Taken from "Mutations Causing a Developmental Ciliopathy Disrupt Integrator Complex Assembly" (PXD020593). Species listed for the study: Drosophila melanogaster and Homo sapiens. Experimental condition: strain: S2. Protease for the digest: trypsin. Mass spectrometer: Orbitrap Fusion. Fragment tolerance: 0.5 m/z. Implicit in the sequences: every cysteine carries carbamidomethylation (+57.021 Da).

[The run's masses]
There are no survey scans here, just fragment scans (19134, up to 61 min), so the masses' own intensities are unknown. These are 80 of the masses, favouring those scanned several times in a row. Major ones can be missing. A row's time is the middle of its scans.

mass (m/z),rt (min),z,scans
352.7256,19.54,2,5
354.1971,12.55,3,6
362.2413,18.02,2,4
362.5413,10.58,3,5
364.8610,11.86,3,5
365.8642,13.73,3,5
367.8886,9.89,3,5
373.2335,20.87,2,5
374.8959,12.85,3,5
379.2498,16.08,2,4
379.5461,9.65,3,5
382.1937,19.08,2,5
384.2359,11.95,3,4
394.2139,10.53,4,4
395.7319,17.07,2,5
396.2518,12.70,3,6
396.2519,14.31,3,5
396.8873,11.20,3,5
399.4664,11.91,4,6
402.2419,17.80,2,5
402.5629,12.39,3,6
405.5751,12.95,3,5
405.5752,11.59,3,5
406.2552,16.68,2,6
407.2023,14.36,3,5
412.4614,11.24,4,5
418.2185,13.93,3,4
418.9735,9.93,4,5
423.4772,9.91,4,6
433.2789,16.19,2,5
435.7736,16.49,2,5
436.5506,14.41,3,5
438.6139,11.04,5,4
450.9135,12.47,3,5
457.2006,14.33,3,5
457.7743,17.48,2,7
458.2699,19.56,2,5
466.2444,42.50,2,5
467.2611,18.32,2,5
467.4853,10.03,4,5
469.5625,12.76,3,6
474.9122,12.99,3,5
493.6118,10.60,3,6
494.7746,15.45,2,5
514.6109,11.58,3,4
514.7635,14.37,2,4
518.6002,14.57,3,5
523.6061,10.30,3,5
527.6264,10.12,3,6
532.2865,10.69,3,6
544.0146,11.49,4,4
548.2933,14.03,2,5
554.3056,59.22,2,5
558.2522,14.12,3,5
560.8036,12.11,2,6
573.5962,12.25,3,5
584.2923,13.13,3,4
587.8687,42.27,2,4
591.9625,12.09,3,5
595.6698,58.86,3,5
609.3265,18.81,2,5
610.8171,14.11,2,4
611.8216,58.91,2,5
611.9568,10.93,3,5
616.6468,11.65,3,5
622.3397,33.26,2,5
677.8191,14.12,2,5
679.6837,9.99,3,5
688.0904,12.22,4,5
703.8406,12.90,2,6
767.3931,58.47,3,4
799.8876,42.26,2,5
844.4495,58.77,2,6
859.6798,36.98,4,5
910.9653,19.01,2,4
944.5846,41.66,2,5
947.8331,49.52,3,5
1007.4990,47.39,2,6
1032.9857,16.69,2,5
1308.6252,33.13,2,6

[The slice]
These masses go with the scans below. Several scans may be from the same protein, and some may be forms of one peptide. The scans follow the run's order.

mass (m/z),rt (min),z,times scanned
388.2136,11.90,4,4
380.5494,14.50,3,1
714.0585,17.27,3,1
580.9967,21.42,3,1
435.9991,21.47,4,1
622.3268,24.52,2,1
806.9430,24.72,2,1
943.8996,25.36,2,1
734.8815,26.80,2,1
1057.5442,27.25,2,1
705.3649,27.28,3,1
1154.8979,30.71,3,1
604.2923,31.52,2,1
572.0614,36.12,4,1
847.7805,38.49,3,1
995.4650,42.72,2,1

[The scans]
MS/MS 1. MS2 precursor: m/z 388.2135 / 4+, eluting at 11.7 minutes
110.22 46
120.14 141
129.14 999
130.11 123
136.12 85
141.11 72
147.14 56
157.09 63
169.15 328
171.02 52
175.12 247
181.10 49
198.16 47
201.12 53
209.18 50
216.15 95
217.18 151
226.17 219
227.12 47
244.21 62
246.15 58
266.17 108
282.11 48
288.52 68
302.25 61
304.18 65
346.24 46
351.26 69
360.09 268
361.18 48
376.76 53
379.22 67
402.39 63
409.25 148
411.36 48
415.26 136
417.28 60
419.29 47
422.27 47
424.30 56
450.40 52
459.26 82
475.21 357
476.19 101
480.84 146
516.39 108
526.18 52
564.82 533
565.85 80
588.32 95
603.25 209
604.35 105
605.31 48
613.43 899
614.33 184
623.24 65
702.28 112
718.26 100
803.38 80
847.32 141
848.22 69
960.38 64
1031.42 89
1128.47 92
Top candidate: VPKPPAIEDKGNER [99%]
Peaks accounted for:
| m/z | ion |
|---|---|
| 157.09 | y1-H2O |
| 169.15 | a2 |
| 175.12 | y1 |
| 302.25 | y5++ |
| 304.18 | y2 |
| 360.09 | y6++ |
| 409.25 | y11+++ |
| 415.26 | y7-H2O++ |
| 422.27 | b4 |
| 424.30 | y7++ |
| 459.26 | b13+++ |
| 475.21 | y4 |
| 476.19 | y4 isotope |
| 480.84 | y8++ |
| 516.39 | y9++ |
| 564.82 | y10++ |
| 603.25 | y5 |
| 604.35 | y5 isotope |
| 613.43 | y11++ |
| 718.26 | y6 |
| 847.32 | y7 |
| 848.22 | y7 isotope |
| 960.38 | y8 |
| 1031.42 | y9 |
| 1128.47 | y10 |

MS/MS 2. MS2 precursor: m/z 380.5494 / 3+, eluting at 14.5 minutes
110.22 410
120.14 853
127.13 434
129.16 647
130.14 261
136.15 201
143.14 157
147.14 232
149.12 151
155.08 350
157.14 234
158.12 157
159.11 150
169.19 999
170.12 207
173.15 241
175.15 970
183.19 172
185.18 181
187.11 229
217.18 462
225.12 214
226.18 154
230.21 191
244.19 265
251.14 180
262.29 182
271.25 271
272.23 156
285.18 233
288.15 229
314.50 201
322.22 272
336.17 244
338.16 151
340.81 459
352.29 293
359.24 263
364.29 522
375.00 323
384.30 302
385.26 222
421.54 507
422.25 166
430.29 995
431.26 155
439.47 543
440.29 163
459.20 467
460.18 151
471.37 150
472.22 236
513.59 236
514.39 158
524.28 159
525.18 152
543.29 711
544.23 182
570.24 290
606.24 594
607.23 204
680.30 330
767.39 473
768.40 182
Top candidate: LMQSHLAAIR [99%]
Peaks accounted for:
| m/z | ion |
|---|---|
| 110.22 | immonium H |
| 175.15 | y1 |
| 217.18 | a2 |
| 288.15 | y2 |
| 340.81 | y6++ |
| 359.24 | y3 |
| 384.30 | y7++ |
| 430.29 | y4 |
| 431.26 | y4 isotope |
| 543.29 | y5 |
| 544.23 | y5 isotope |
| 680.30 | y6 |
| 767.39 | y7 |
| 768.40 | y7 isotope |

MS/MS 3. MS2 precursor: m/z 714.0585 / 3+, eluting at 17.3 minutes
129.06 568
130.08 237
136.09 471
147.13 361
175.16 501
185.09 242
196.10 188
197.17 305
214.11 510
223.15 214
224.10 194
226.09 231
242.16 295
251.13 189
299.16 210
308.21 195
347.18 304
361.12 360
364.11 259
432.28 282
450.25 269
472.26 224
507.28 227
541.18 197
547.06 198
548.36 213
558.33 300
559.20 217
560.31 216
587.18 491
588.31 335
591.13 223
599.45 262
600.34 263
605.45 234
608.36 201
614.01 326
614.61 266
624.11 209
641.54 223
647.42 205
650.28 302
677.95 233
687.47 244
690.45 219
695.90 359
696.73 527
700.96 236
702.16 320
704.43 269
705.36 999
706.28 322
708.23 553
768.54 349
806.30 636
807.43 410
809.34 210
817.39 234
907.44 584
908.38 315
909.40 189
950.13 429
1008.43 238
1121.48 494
Top candidate: QIILHPQSNTTTTGTTVTVK [99%]
Peaks accounted for:
| m/z | ion |
|---|---|
| 129.06 | y1-H2O |
| 147.13 | y1 |
| 214.11 | a2 |
| 242.16 | b2 |
| 347.18 | y3 |
| 450.25 | b4-H2O |
| 605.45 | b5 |
| 608.36 | b11-H2O++ |
| 705.36 | y7 |
| 706.28 | y7 isotope |
| 708.23 | parent-H2O+++ |
| 768.54 | y15++ |
| 806.30 | y8 |
| 807.43 | y8 isotope |
| 907.44 | y9 |
| 908.38 | y9 isotope |
| 950.13 | y18++ |
| 1008.43 | y10 |

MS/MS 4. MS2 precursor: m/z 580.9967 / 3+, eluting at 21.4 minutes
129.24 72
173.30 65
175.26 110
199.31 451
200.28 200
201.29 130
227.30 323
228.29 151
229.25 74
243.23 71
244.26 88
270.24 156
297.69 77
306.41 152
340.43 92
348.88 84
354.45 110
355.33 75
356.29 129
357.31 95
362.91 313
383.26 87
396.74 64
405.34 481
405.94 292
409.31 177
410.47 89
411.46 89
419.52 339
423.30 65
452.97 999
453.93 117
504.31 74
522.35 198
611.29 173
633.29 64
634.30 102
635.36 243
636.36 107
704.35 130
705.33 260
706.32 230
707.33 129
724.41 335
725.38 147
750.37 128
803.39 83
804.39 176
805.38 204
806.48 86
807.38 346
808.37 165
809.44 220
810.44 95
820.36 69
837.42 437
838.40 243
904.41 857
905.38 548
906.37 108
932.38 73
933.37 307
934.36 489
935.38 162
Top candidate: KNRPDLIPGDLIYAR [99%]
Peaks accounted for:
| m/z | ion |
|---|---|
| 243.23 | b2 |
| 362.91 | b6++ |
| 409.31 | y3 |
| 419.52 | b7++ |
| 452.97 | y8++ |
| 504.31 | y4-H2O |
| 522.35 | y4 |
| 611.29 | b5 |
| 635.36 | y5 |
| 636.36 | y5 isotope |
| 724.41 | b6 |
| 725.38 | b6 isotope |
| 750.37 | y6 |
| 807.38 | y7 |
| 808.37 | y7 isotope |
| 820.36 | b7-NH3 |
| 837.42 | b7 |
| 838.40 | b7 isotope |
| 904.41 | y8 |
| 905.38 | y8 isotope |
| 934.36 | b8 |
| 935.38 | b8 isotope |

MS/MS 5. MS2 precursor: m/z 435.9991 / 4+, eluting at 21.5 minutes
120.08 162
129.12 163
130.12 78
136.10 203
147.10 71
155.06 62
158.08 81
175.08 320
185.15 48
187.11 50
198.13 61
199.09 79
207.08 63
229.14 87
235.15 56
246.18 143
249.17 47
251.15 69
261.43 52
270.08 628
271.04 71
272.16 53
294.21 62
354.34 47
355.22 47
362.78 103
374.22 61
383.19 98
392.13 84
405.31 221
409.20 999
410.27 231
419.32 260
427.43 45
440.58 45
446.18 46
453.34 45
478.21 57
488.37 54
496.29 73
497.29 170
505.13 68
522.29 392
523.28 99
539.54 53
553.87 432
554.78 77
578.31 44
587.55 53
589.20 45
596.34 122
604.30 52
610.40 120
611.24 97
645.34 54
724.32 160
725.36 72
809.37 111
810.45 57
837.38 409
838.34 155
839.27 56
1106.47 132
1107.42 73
Same neutral mass as scan 4, at another charge and at about the same time. Recurring here: scan 4's b6, b6++, b7, b7++, y3 and y4.
Top candidate: KNRPDLIPGDLIYAR [99%]
Peaks accounted for:
| m/z | ion |
|---|---|
| 136.10 | immonium Y |
| 158.08 | y1-NH3 |
| 175.08 | y1 |
| 229.14 | y2-NH3 |
| 246.18 | y2 |
| 362.78 | b6++ |
| 392.13 | y3-NH3 |
| 409.20 | y3 |
| 410.27 | y3 isotope |
| 419.32 | b7++ |
| 478.21 | b4-H2O |
| 496.29 | b4 |
| 522.29 | y4 |
| 523.28 | y4 isotope |
| 553.87 | b10++ |
| 610.40 | b11++ |
| 724.32 | b6 |
| 725.36 | b6 isotope |
| 837.38 | b7 |
| 838.34 | b7 isotope |
| 1106.47 | b10 |
| 1107.42 | b10 isotope |

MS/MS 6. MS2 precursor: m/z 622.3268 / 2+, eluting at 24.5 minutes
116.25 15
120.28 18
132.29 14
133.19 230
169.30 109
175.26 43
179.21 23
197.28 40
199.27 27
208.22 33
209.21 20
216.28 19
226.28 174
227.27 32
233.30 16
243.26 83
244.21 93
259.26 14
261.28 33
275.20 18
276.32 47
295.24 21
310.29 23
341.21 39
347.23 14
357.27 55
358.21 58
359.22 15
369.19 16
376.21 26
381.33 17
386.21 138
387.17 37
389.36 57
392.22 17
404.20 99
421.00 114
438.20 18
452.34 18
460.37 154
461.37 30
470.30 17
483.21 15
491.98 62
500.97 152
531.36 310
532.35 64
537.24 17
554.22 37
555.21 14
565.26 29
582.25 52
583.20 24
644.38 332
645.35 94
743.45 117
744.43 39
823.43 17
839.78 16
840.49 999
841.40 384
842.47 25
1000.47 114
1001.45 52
Top candidate: ENCPVLAALTR [99%]
Peaks accounted for:
| m/z | ion |
|---|---|
| 175.26 | y1 |
| 226.28 | b2-H2O |
| 244.21 | b2 |
| 276.32 | y2 |
| 376.21 | a3 |
| 386.21 | b3-H2O |
| 389.36 | y3 |
| 404.20 | b3 |
| 421.00 | y8++ |
| 460.37 | y4 |
| 461.37 | y4 isotope |
| 500.97 | y9++ or b4 |
| 531.36 | y5 |
| 532.35 | y5 isotope |
| 582.25 | b5-H2O |
| 644.38 | y6 |
| 645.35 | y6 isotope |
| 743.45 | y7 |
| 744.43 | y7 isotope |
| 840.49 | y8 |
| 841.40 | y8 isotope |
| 1000.47 | y9 |
| 1001.45 | y9 isotope |

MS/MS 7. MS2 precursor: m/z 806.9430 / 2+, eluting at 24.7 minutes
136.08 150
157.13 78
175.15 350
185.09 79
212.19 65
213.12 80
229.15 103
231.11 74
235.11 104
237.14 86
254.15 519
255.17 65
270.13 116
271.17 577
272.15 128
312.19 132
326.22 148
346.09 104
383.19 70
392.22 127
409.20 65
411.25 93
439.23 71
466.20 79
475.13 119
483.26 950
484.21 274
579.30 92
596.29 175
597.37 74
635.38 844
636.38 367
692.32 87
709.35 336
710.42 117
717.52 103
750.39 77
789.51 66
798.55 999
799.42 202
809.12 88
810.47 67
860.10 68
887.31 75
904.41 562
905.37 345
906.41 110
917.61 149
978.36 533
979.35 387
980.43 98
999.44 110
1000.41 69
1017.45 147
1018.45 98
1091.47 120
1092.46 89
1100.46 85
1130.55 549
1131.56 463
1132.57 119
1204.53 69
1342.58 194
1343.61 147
Against scan 5, this peptide measures about 128.10 Da lighter. Shared peaks include scan 5's y1 and y3. Shifted by that mass: that scan's b6 to 596.29 (b5 here), b7 to 709.35 (b6 here), b10 to 978.36 (b9 here).
Top candidate: NRPDLIPGDLIYAR [99%]
Peaks accounted for:
| m/z | ion |
|---|---|
| 136.08 | immonium Y |
| 157.13 | y1-H2O |
| 175.15 | y1 |
| 229.15 | y2-NH3 |
| 254.15 | b2-NH3 |
| 271.17 | b2 |
| 392.22 | y3-NH3 |
| 409.20 | y3 |
| 466.20 | b4-NH3 |
| 483.26 | b4 |
| 484.21 | b4 isotope |
| 579.30 | b5-NH3 |
| 596.29 | b5 |
| 597.37 | b5 isotope |
| 635.38 | y5 |
| 636.38 | y5 isotope |
| 692.32 | b6-NH3 |
| 709.35 | b6 |
| 710.42 | b6 isotope |
| 750.39 | y6 |
| 887.31 | y8-NH3 |
| 904.41 | y8 |
| 905.37 | y8 isotope |
| 978.36 | b9 |
| 979.35 | b9 isotope |
| 999.44 | y9-H2O |
| 1017.45 | y9 |
| 1018.45 | y9 isotope |
| 1091.47 | b10 |
| 1092.46 | b10 isotope |
| 1130.55 | y10 |
| 1131.56 | y10 isotope |
| 1204.53 | b11 |
| 1342.58 | y12 |
| 1343.61 | y12 isotope |

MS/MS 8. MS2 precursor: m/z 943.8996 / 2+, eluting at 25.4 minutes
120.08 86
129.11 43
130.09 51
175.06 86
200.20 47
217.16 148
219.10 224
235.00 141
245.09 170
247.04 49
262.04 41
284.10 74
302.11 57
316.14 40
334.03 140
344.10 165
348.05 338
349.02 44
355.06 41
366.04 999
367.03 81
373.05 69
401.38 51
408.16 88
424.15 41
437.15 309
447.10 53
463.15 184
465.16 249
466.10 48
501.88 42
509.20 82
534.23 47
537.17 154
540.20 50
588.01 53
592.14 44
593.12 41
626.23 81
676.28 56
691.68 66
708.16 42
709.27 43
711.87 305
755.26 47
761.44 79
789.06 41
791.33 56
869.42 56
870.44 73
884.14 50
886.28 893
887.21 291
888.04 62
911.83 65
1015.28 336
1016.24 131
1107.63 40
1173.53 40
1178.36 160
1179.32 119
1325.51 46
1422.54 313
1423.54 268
Top candidate: M[Oxidation]SMVPFYEPYYCQR [95%]
Peaks accounted for:
| m/z | ion |
|---|---|
| 120.08 | immonium F |
| 175.06 | y1 |
| 235.00 | b2 |
| 348.05 | b3-H2O |
| 366.04 | b3 |
| 367.03 | b3 isotope |
| 437.15 | a4 |
| 447.10 | b4-H2O |
| 463.15 | y3 |
| 465.16 | b4 |
| 466.10 | b4 isotope |
| 534.23 | a5 |
| 626.23 | y4 |
| 709.27 | b6 |
| 711.87 | y10++ |
| 761.44 | y11++ |
| 869.42 | y6-NH3 |
| 870.44 | y13++ |
| 886.28 | y6 |
| 887.21 | y6 isotope |
| 1015.28 | y7 |
| 1016.24 | y7 isotope |
| 1178.36 | y8 |
| 1179.32 | y8 isotope |
| 1325.51 | y9 |
| 1422.54 | y10 |
| 1423.54 | y10 isotope |

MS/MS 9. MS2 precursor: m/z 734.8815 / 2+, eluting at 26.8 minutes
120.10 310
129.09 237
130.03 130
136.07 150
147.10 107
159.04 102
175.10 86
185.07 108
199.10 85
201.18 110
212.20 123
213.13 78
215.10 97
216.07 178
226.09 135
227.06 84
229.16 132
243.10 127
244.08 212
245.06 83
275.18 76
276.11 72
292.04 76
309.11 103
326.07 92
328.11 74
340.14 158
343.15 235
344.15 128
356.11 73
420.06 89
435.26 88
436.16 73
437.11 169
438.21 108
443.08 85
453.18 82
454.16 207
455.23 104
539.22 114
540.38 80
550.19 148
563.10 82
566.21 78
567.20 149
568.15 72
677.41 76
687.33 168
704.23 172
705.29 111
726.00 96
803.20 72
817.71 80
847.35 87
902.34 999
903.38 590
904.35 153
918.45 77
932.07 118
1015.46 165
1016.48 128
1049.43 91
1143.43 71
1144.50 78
Top candidate: NPNQLPTPGDLFR [99%]
Peaks accounted for:
| m/z | ion |
|---|---|
| 120.10 | immonium F |
| 175.10 | y1 |
| 309.11 | b3-NH3 |
| 326.07 | b3 |
| 435.26 | y3 |
| 437.11 | b4-NH3 |
| 454.16 | b4 |
| 539.22 | a5 |
| 550.19 | y4 or b5-NH3 |
| 567.20 | b5 |
| 568.15 | b5 isotope |
| 704.23 | y6 |
| 726.00 | parent-H2O++ |
| 902.34 | y8 |
| 903.38 | y8 isotope |
| 1015.46 | y9 |
| 1016.48 | y9 isotope |
| 1143.43 | y10 |

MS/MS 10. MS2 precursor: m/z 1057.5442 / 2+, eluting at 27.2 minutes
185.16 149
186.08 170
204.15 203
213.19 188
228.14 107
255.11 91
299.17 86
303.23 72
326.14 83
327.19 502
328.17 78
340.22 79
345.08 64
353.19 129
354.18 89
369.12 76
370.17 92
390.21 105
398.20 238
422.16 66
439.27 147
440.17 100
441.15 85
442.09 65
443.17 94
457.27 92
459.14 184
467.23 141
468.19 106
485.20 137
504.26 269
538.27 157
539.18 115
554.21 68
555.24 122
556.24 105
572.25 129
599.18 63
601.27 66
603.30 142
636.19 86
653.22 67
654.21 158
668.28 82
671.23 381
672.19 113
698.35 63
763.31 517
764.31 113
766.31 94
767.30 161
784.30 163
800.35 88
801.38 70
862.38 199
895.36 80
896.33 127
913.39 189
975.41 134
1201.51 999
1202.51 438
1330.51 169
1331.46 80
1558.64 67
Top candidate: VLNASADIEPELVCVNSVGK [99%]
Peaks accounted for:
| m/z | ion |
|---|---|
| 185.16 | a2 |
| 186.08 | y2-H2O |
| 204.15 | y2 |
| 213.19 | b2 |
| 299.17 | a3 |
| 303.23 | y3 |
| 327.19 | b3 |
| 370.17 | a4 |
| 390.21 | y4 |
| 398.20 | b4 |
| 457.27 | a5 |
| 467.23 | b5-H2O |
| 485.20 | b5 |
| 504.26 | y5 |
| 538.27 | b6-H2O |
| 556.24 | b6 |
| 601.27 | y11++ |
| 603.30 | y6 |
| 653.22 | b7-H2O |
| 654.21 | b7-NH3 |
| 671.23 | b7 |
| 672.19 | b7 isotope |
| 763.31 | y7 |
| 764.31 | y7 isotope |
| 766.31 | b8-H2O |
| 767.30 | b8-NH3 |
| 784.30 | b8 |
| 862.38 | y8 |
| 895.36 | b9-H2O |
| 896.33 | b9-NH3 |
| 913.39 | b9 |
| 975.41 | y9 |
| 1201.51 | y11 |
| 1202.51 | y11 isotope |
| 1330.51 | y12 |
| 1331.46 | y12 isotope |
| 1558.64 | y14 |

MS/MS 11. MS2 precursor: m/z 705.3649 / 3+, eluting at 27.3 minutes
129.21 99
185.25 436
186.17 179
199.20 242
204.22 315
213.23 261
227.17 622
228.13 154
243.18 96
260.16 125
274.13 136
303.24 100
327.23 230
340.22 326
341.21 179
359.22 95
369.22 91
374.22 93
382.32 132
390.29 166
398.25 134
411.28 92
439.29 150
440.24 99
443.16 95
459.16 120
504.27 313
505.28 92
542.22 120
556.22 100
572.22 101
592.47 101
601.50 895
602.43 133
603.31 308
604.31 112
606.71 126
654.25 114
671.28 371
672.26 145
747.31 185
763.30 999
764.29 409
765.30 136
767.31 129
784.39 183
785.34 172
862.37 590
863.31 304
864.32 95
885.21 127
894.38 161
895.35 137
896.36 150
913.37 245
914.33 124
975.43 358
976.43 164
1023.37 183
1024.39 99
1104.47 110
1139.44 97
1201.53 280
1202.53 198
The same neutral mass as scan 10, in a different charge state and at about the same time. The peaks in common include scan 10's y4, y5, y6, y7, y8, y9, y11 and y11++.
Top candidate: VLNASADIEPELVCVNSVGK [99%]
Peaks accounted for:
| m/z | ion |
|---|---|
| 185.25 | a2 |
| 204.22 | y2 |
| 213.23 | b2 |
| 303.24 | y3 |
| 327.23 | b3 |
| 382.32 | y7++ |
| 390.29 | y4 |
| 398.25 | b4 |
| 504.27 | y5 |
| 505.28 | y5 isotope |
| 556.22 | b6 |
| 601.50 | y11++ |
| 603.31 | y6 |
| 604.31 | y6 isotope |
| 654.25 | b7-NH3 |
| 671.28 | b7 |
| 672.26 | b7 isotope |
| 747.31 | b14-H2O++ |
| 763.30 | y7 |
| 764.29 | y7 isotope |
| 767.31 | b8-NH3 |
| 784.39 | b8 |
| 862.37 | y8 |
| 863.31 | y8 isotope |
| 894.38 | y17++ |
| 896.36 | b9-NH3 |
| 913.37 | b9 |
| 914.33 | b9 isotope |
| 975.43 | y9 |
| 976.43 | y9 isotope |
| 1104.47 | y10 |
| 1139.44 | b11 |
| 1201.53 | y11 |
| 1202.53 | y11 isotope |

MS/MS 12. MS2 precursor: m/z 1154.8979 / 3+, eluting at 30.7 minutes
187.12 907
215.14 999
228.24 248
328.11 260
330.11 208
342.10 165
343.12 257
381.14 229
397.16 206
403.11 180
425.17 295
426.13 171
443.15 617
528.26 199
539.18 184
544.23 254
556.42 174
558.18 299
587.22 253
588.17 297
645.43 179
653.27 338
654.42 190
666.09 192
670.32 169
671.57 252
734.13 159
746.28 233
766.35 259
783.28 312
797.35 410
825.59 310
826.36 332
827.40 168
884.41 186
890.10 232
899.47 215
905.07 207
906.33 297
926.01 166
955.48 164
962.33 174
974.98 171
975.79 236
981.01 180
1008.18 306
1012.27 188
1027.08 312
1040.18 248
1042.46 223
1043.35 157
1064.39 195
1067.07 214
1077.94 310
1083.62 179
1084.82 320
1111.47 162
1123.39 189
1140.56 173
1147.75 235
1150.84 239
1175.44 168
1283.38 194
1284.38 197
Top candidate: TLLDLNLDGGGGGLNEDGTPSHISSSASPLPSPMR [99%]
Peaks accounted for:
| m/z | ion |
|---|---|
| 187.12 | a2 |
| 215.14 | b2 |
| 328.11 | b3 |
| 403.11 | y3 |
| 425.17 | b4-H2O |
| 443.15 | b4 |
| 528.26 | a5 |
| 587.22 | y5 |
| 653.27 | b6-NH3 |
| 654.42 | b6-NH3 isotope |
| 670.32 | b6 |
| 766.35 | b7-NH3 |
| 783.28 | b7 |
| 797.35 | y7 |
| 826.36 | y16++ |
| 884.41 | y8 |
| 905.07 | y18++ |
| 955.48 | b9 or y9 |
| 962.33 | y19++ |
| 1027.08 | y20++ |
| 1042.46 | y10 |
| 1043.35 | y10 isotope |
| 1111.47 | y11-H2O |
| 1140.56 | y22++ |

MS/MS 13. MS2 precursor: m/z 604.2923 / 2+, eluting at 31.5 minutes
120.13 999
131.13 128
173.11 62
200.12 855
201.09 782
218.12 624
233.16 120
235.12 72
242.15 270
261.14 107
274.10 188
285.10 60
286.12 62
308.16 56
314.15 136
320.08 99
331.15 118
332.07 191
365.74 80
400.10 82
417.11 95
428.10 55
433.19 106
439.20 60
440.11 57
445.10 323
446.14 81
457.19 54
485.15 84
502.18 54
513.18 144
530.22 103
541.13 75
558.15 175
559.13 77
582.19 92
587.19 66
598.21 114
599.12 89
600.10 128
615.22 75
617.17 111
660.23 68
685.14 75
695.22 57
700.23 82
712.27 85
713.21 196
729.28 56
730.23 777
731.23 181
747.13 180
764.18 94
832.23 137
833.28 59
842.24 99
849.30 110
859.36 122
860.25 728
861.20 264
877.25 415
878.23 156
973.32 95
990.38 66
Top candidate: ICGNLGDFLQA [90%]; or ICNGLGDFLQA [10%]
Peaks accounted for (top candidate):
| m/z | ion |
|---|---|
| 120.13 | immonium F |
| 200.12 | y2-H2O |
| 218.12 | y2 |
| 274.10 | b2 |
| 331.15 | y3 or b3 |
| 417.11 | a4 |
| 428.10 | b4-NH3 |
| 445.10 | b4 |
| 446.14 | b4 isotope |
| 541.13 | b5-NH3 |
| 558.15 | b5 |
| 559.13 | b5 isotope |
| 587.19 | a6 |
| 598.21 | b6-NH3 |
| 615.22 | b6 |
| 712.27 | b7-H2O |
| 713.21 | b7-NH3 |
| 730.23 | b7 |
| 731.23 | b7 isotope |
| 859.36 | b8-H2O or y8-H2O |
| 860.25 | b8-NH3 or y8-NH3 |
| 877.25 | y8 or b8 |
| 973.32 | b9-NH3 |
| 990.38 | b9 |

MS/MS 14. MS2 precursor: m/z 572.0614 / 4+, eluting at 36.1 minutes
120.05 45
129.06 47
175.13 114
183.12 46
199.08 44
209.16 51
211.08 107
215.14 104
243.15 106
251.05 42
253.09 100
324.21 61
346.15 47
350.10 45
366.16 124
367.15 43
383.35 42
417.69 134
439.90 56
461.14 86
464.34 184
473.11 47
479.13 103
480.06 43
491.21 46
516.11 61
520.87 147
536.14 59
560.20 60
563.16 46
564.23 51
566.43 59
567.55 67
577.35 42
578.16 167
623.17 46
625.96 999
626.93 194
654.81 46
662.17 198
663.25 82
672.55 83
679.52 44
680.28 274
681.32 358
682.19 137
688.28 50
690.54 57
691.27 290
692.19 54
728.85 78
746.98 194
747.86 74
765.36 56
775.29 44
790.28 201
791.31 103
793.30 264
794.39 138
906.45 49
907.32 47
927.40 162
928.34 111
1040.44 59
Top candidate: DHLLGSGILEPLLHVLSNSDR [99%]
Peaks accounted for:
| m/z | ion |
|---|---|
| 175.13 | y1 |
| 253.09 | b2 |
| 346.15 | y6++ |
| 366.16 | b3 |
| 367.15 | b3 isotope |
| 417.69 | y11+++ |
| 464.34 | y8++ |
| 473.11 | y4-H2O |
| 479.13 | b4 |
| 480.06 | b4 isotope |
| 491.21 | y4 |
| 520.87 | y9++ |
| 536.14 | b5 |
| 560.20 | y5-H2O |
| 577.35 | y10++ |
| 578.16 | y5 |
| 625.96 | y11++ |
| 662.17 | b7-H2O |
| 663.25 | b7-H2O isotope |
| 680.28 | b7 |
| 681.32 | y12-H2O++ |
| 690.54 | y12++ |
| 691.27 | y6 |
| 692.19 | y6 isotope |
| 746.98 | y13++ |
| 765.36 | a8 |
| 775.29 | b8-H2O |
| 790.28 | y7 |
| 791.31 | y7 isotope |
| 793.30 | b8 |
| 794.39 | b8 isotope |
| 906.45 | b9 |
| 927.40 | y8 |
| 928.34 | y8 isotope |
| 1040.44 | y9 |

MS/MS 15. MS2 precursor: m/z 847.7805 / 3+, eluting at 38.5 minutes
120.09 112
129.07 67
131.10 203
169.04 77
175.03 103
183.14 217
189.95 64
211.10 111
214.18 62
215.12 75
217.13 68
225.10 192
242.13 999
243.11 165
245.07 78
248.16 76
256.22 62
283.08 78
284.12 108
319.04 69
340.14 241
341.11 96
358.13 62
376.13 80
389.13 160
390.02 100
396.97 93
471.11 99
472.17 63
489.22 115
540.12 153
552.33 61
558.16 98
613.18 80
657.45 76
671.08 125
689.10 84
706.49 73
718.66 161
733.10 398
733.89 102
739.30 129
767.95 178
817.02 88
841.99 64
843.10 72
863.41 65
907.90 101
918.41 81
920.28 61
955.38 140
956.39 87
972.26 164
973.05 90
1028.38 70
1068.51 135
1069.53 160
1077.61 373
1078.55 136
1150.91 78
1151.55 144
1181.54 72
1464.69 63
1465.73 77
Top candidate: IQFPIEMSMPWILTDHILQTK [99%]
Peaks accounted for:
| m/z | ion |
|---|---|
| 120.09 | immonium F |
| 129.07 | y1-H2O |
| 214.18 | a2 |
| 225.10 | b2-NH3 |
| 242.13 | b2 |
| 245.07 | y4++ |
| 248.16 | y2 |
| 358.13 | y3-H2O |
| 376.13 | y3 |
| 389.13 | b3 |
| 471.11 | y4-H2O |
| 489.22 | y4 |
| 718.66 | y18+++ |
| 733.10 | y12++ |
| 739.30 | y6 |
| 907.90 | y15++ |
| 918.41 | a8 |
| 955.38 | y8 |
| 956.39 | y8 isotope |
| 972.26 | y16++ |
| 1028.38 | y17++ |
| 1068.51 | y9 |
| 1150.91 | y19++ |
| 1181.54 | y10 |
| 1464.69 | y12 |

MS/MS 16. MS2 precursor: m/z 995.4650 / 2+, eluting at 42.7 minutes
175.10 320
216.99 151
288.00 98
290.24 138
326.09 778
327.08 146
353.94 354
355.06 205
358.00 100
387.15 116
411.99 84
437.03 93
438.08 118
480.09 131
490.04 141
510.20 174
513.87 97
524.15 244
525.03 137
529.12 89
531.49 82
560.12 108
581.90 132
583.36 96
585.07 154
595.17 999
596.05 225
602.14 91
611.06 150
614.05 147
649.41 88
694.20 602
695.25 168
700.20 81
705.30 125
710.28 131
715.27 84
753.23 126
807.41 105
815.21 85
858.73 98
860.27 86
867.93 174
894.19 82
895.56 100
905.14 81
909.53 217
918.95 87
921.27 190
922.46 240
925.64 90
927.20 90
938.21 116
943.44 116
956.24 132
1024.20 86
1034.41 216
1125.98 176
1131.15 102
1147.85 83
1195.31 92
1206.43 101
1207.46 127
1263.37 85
Top candidate: unknown

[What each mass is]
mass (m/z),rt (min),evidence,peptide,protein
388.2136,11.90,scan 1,VPKPPAIEDKGNER,Hsp23
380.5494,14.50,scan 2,LMQSHLAAIR,CG5641
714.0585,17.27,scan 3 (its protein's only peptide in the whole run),QIILHPQSNTTTTGTTVTVK,"Uncharacterized protein, isoform E (Q8IPA8) (rests on one peptide)"
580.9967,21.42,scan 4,KNRPDLIPGDLIYAR,Rrp40
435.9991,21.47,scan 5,KNRPDLIPGDLIYAR,Rrp40
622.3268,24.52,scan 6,ENCPVLAALTR,Rrp40
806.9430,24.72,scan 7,NRPDLIPGDLIYAR,Rrp40
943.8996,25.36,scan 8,M[Oxidation]SMVPFYEPYYCQR,Hsp23
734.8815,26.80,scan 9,NPNQLPTPGDLFR,CG8611
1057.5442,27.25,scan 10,VLNASADIEPELVCVNSVGK,Rrp40
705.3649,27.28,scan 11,VLNASADIEPELVCVNSVGK,Rrp40
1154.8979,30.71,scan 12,TLLDLNLDGGGGGLNEDGTPSHISSSASPLPSPMR,EndoA
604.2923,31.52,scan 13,ICGNLGDFLQA,Rrp40
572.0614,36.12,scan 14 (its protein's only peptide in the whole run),DHLLGSGILEPLLHVLSNSDR,Kap-alpha1 (rests on one peptide)
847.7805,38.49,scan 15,IQFPIEMSMPWILTDHILQTK,Cyfip
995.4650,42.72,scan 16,unknown,-

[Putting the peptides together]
- Scans 1 and 8: 2 peptides of Heat shock protein 23 (Hsp23, P02516). These scans cover residues 17-30 and 143-156 of its 186 residues.
- Scans 4, 5, 6, 7, 10, 11 and 13: 5 peptides of Exosome complex component RRP40 (Rrp40, Q8IPX7). These scans cover residues 107-141, 167-177 and 222-232 of its 232 residues.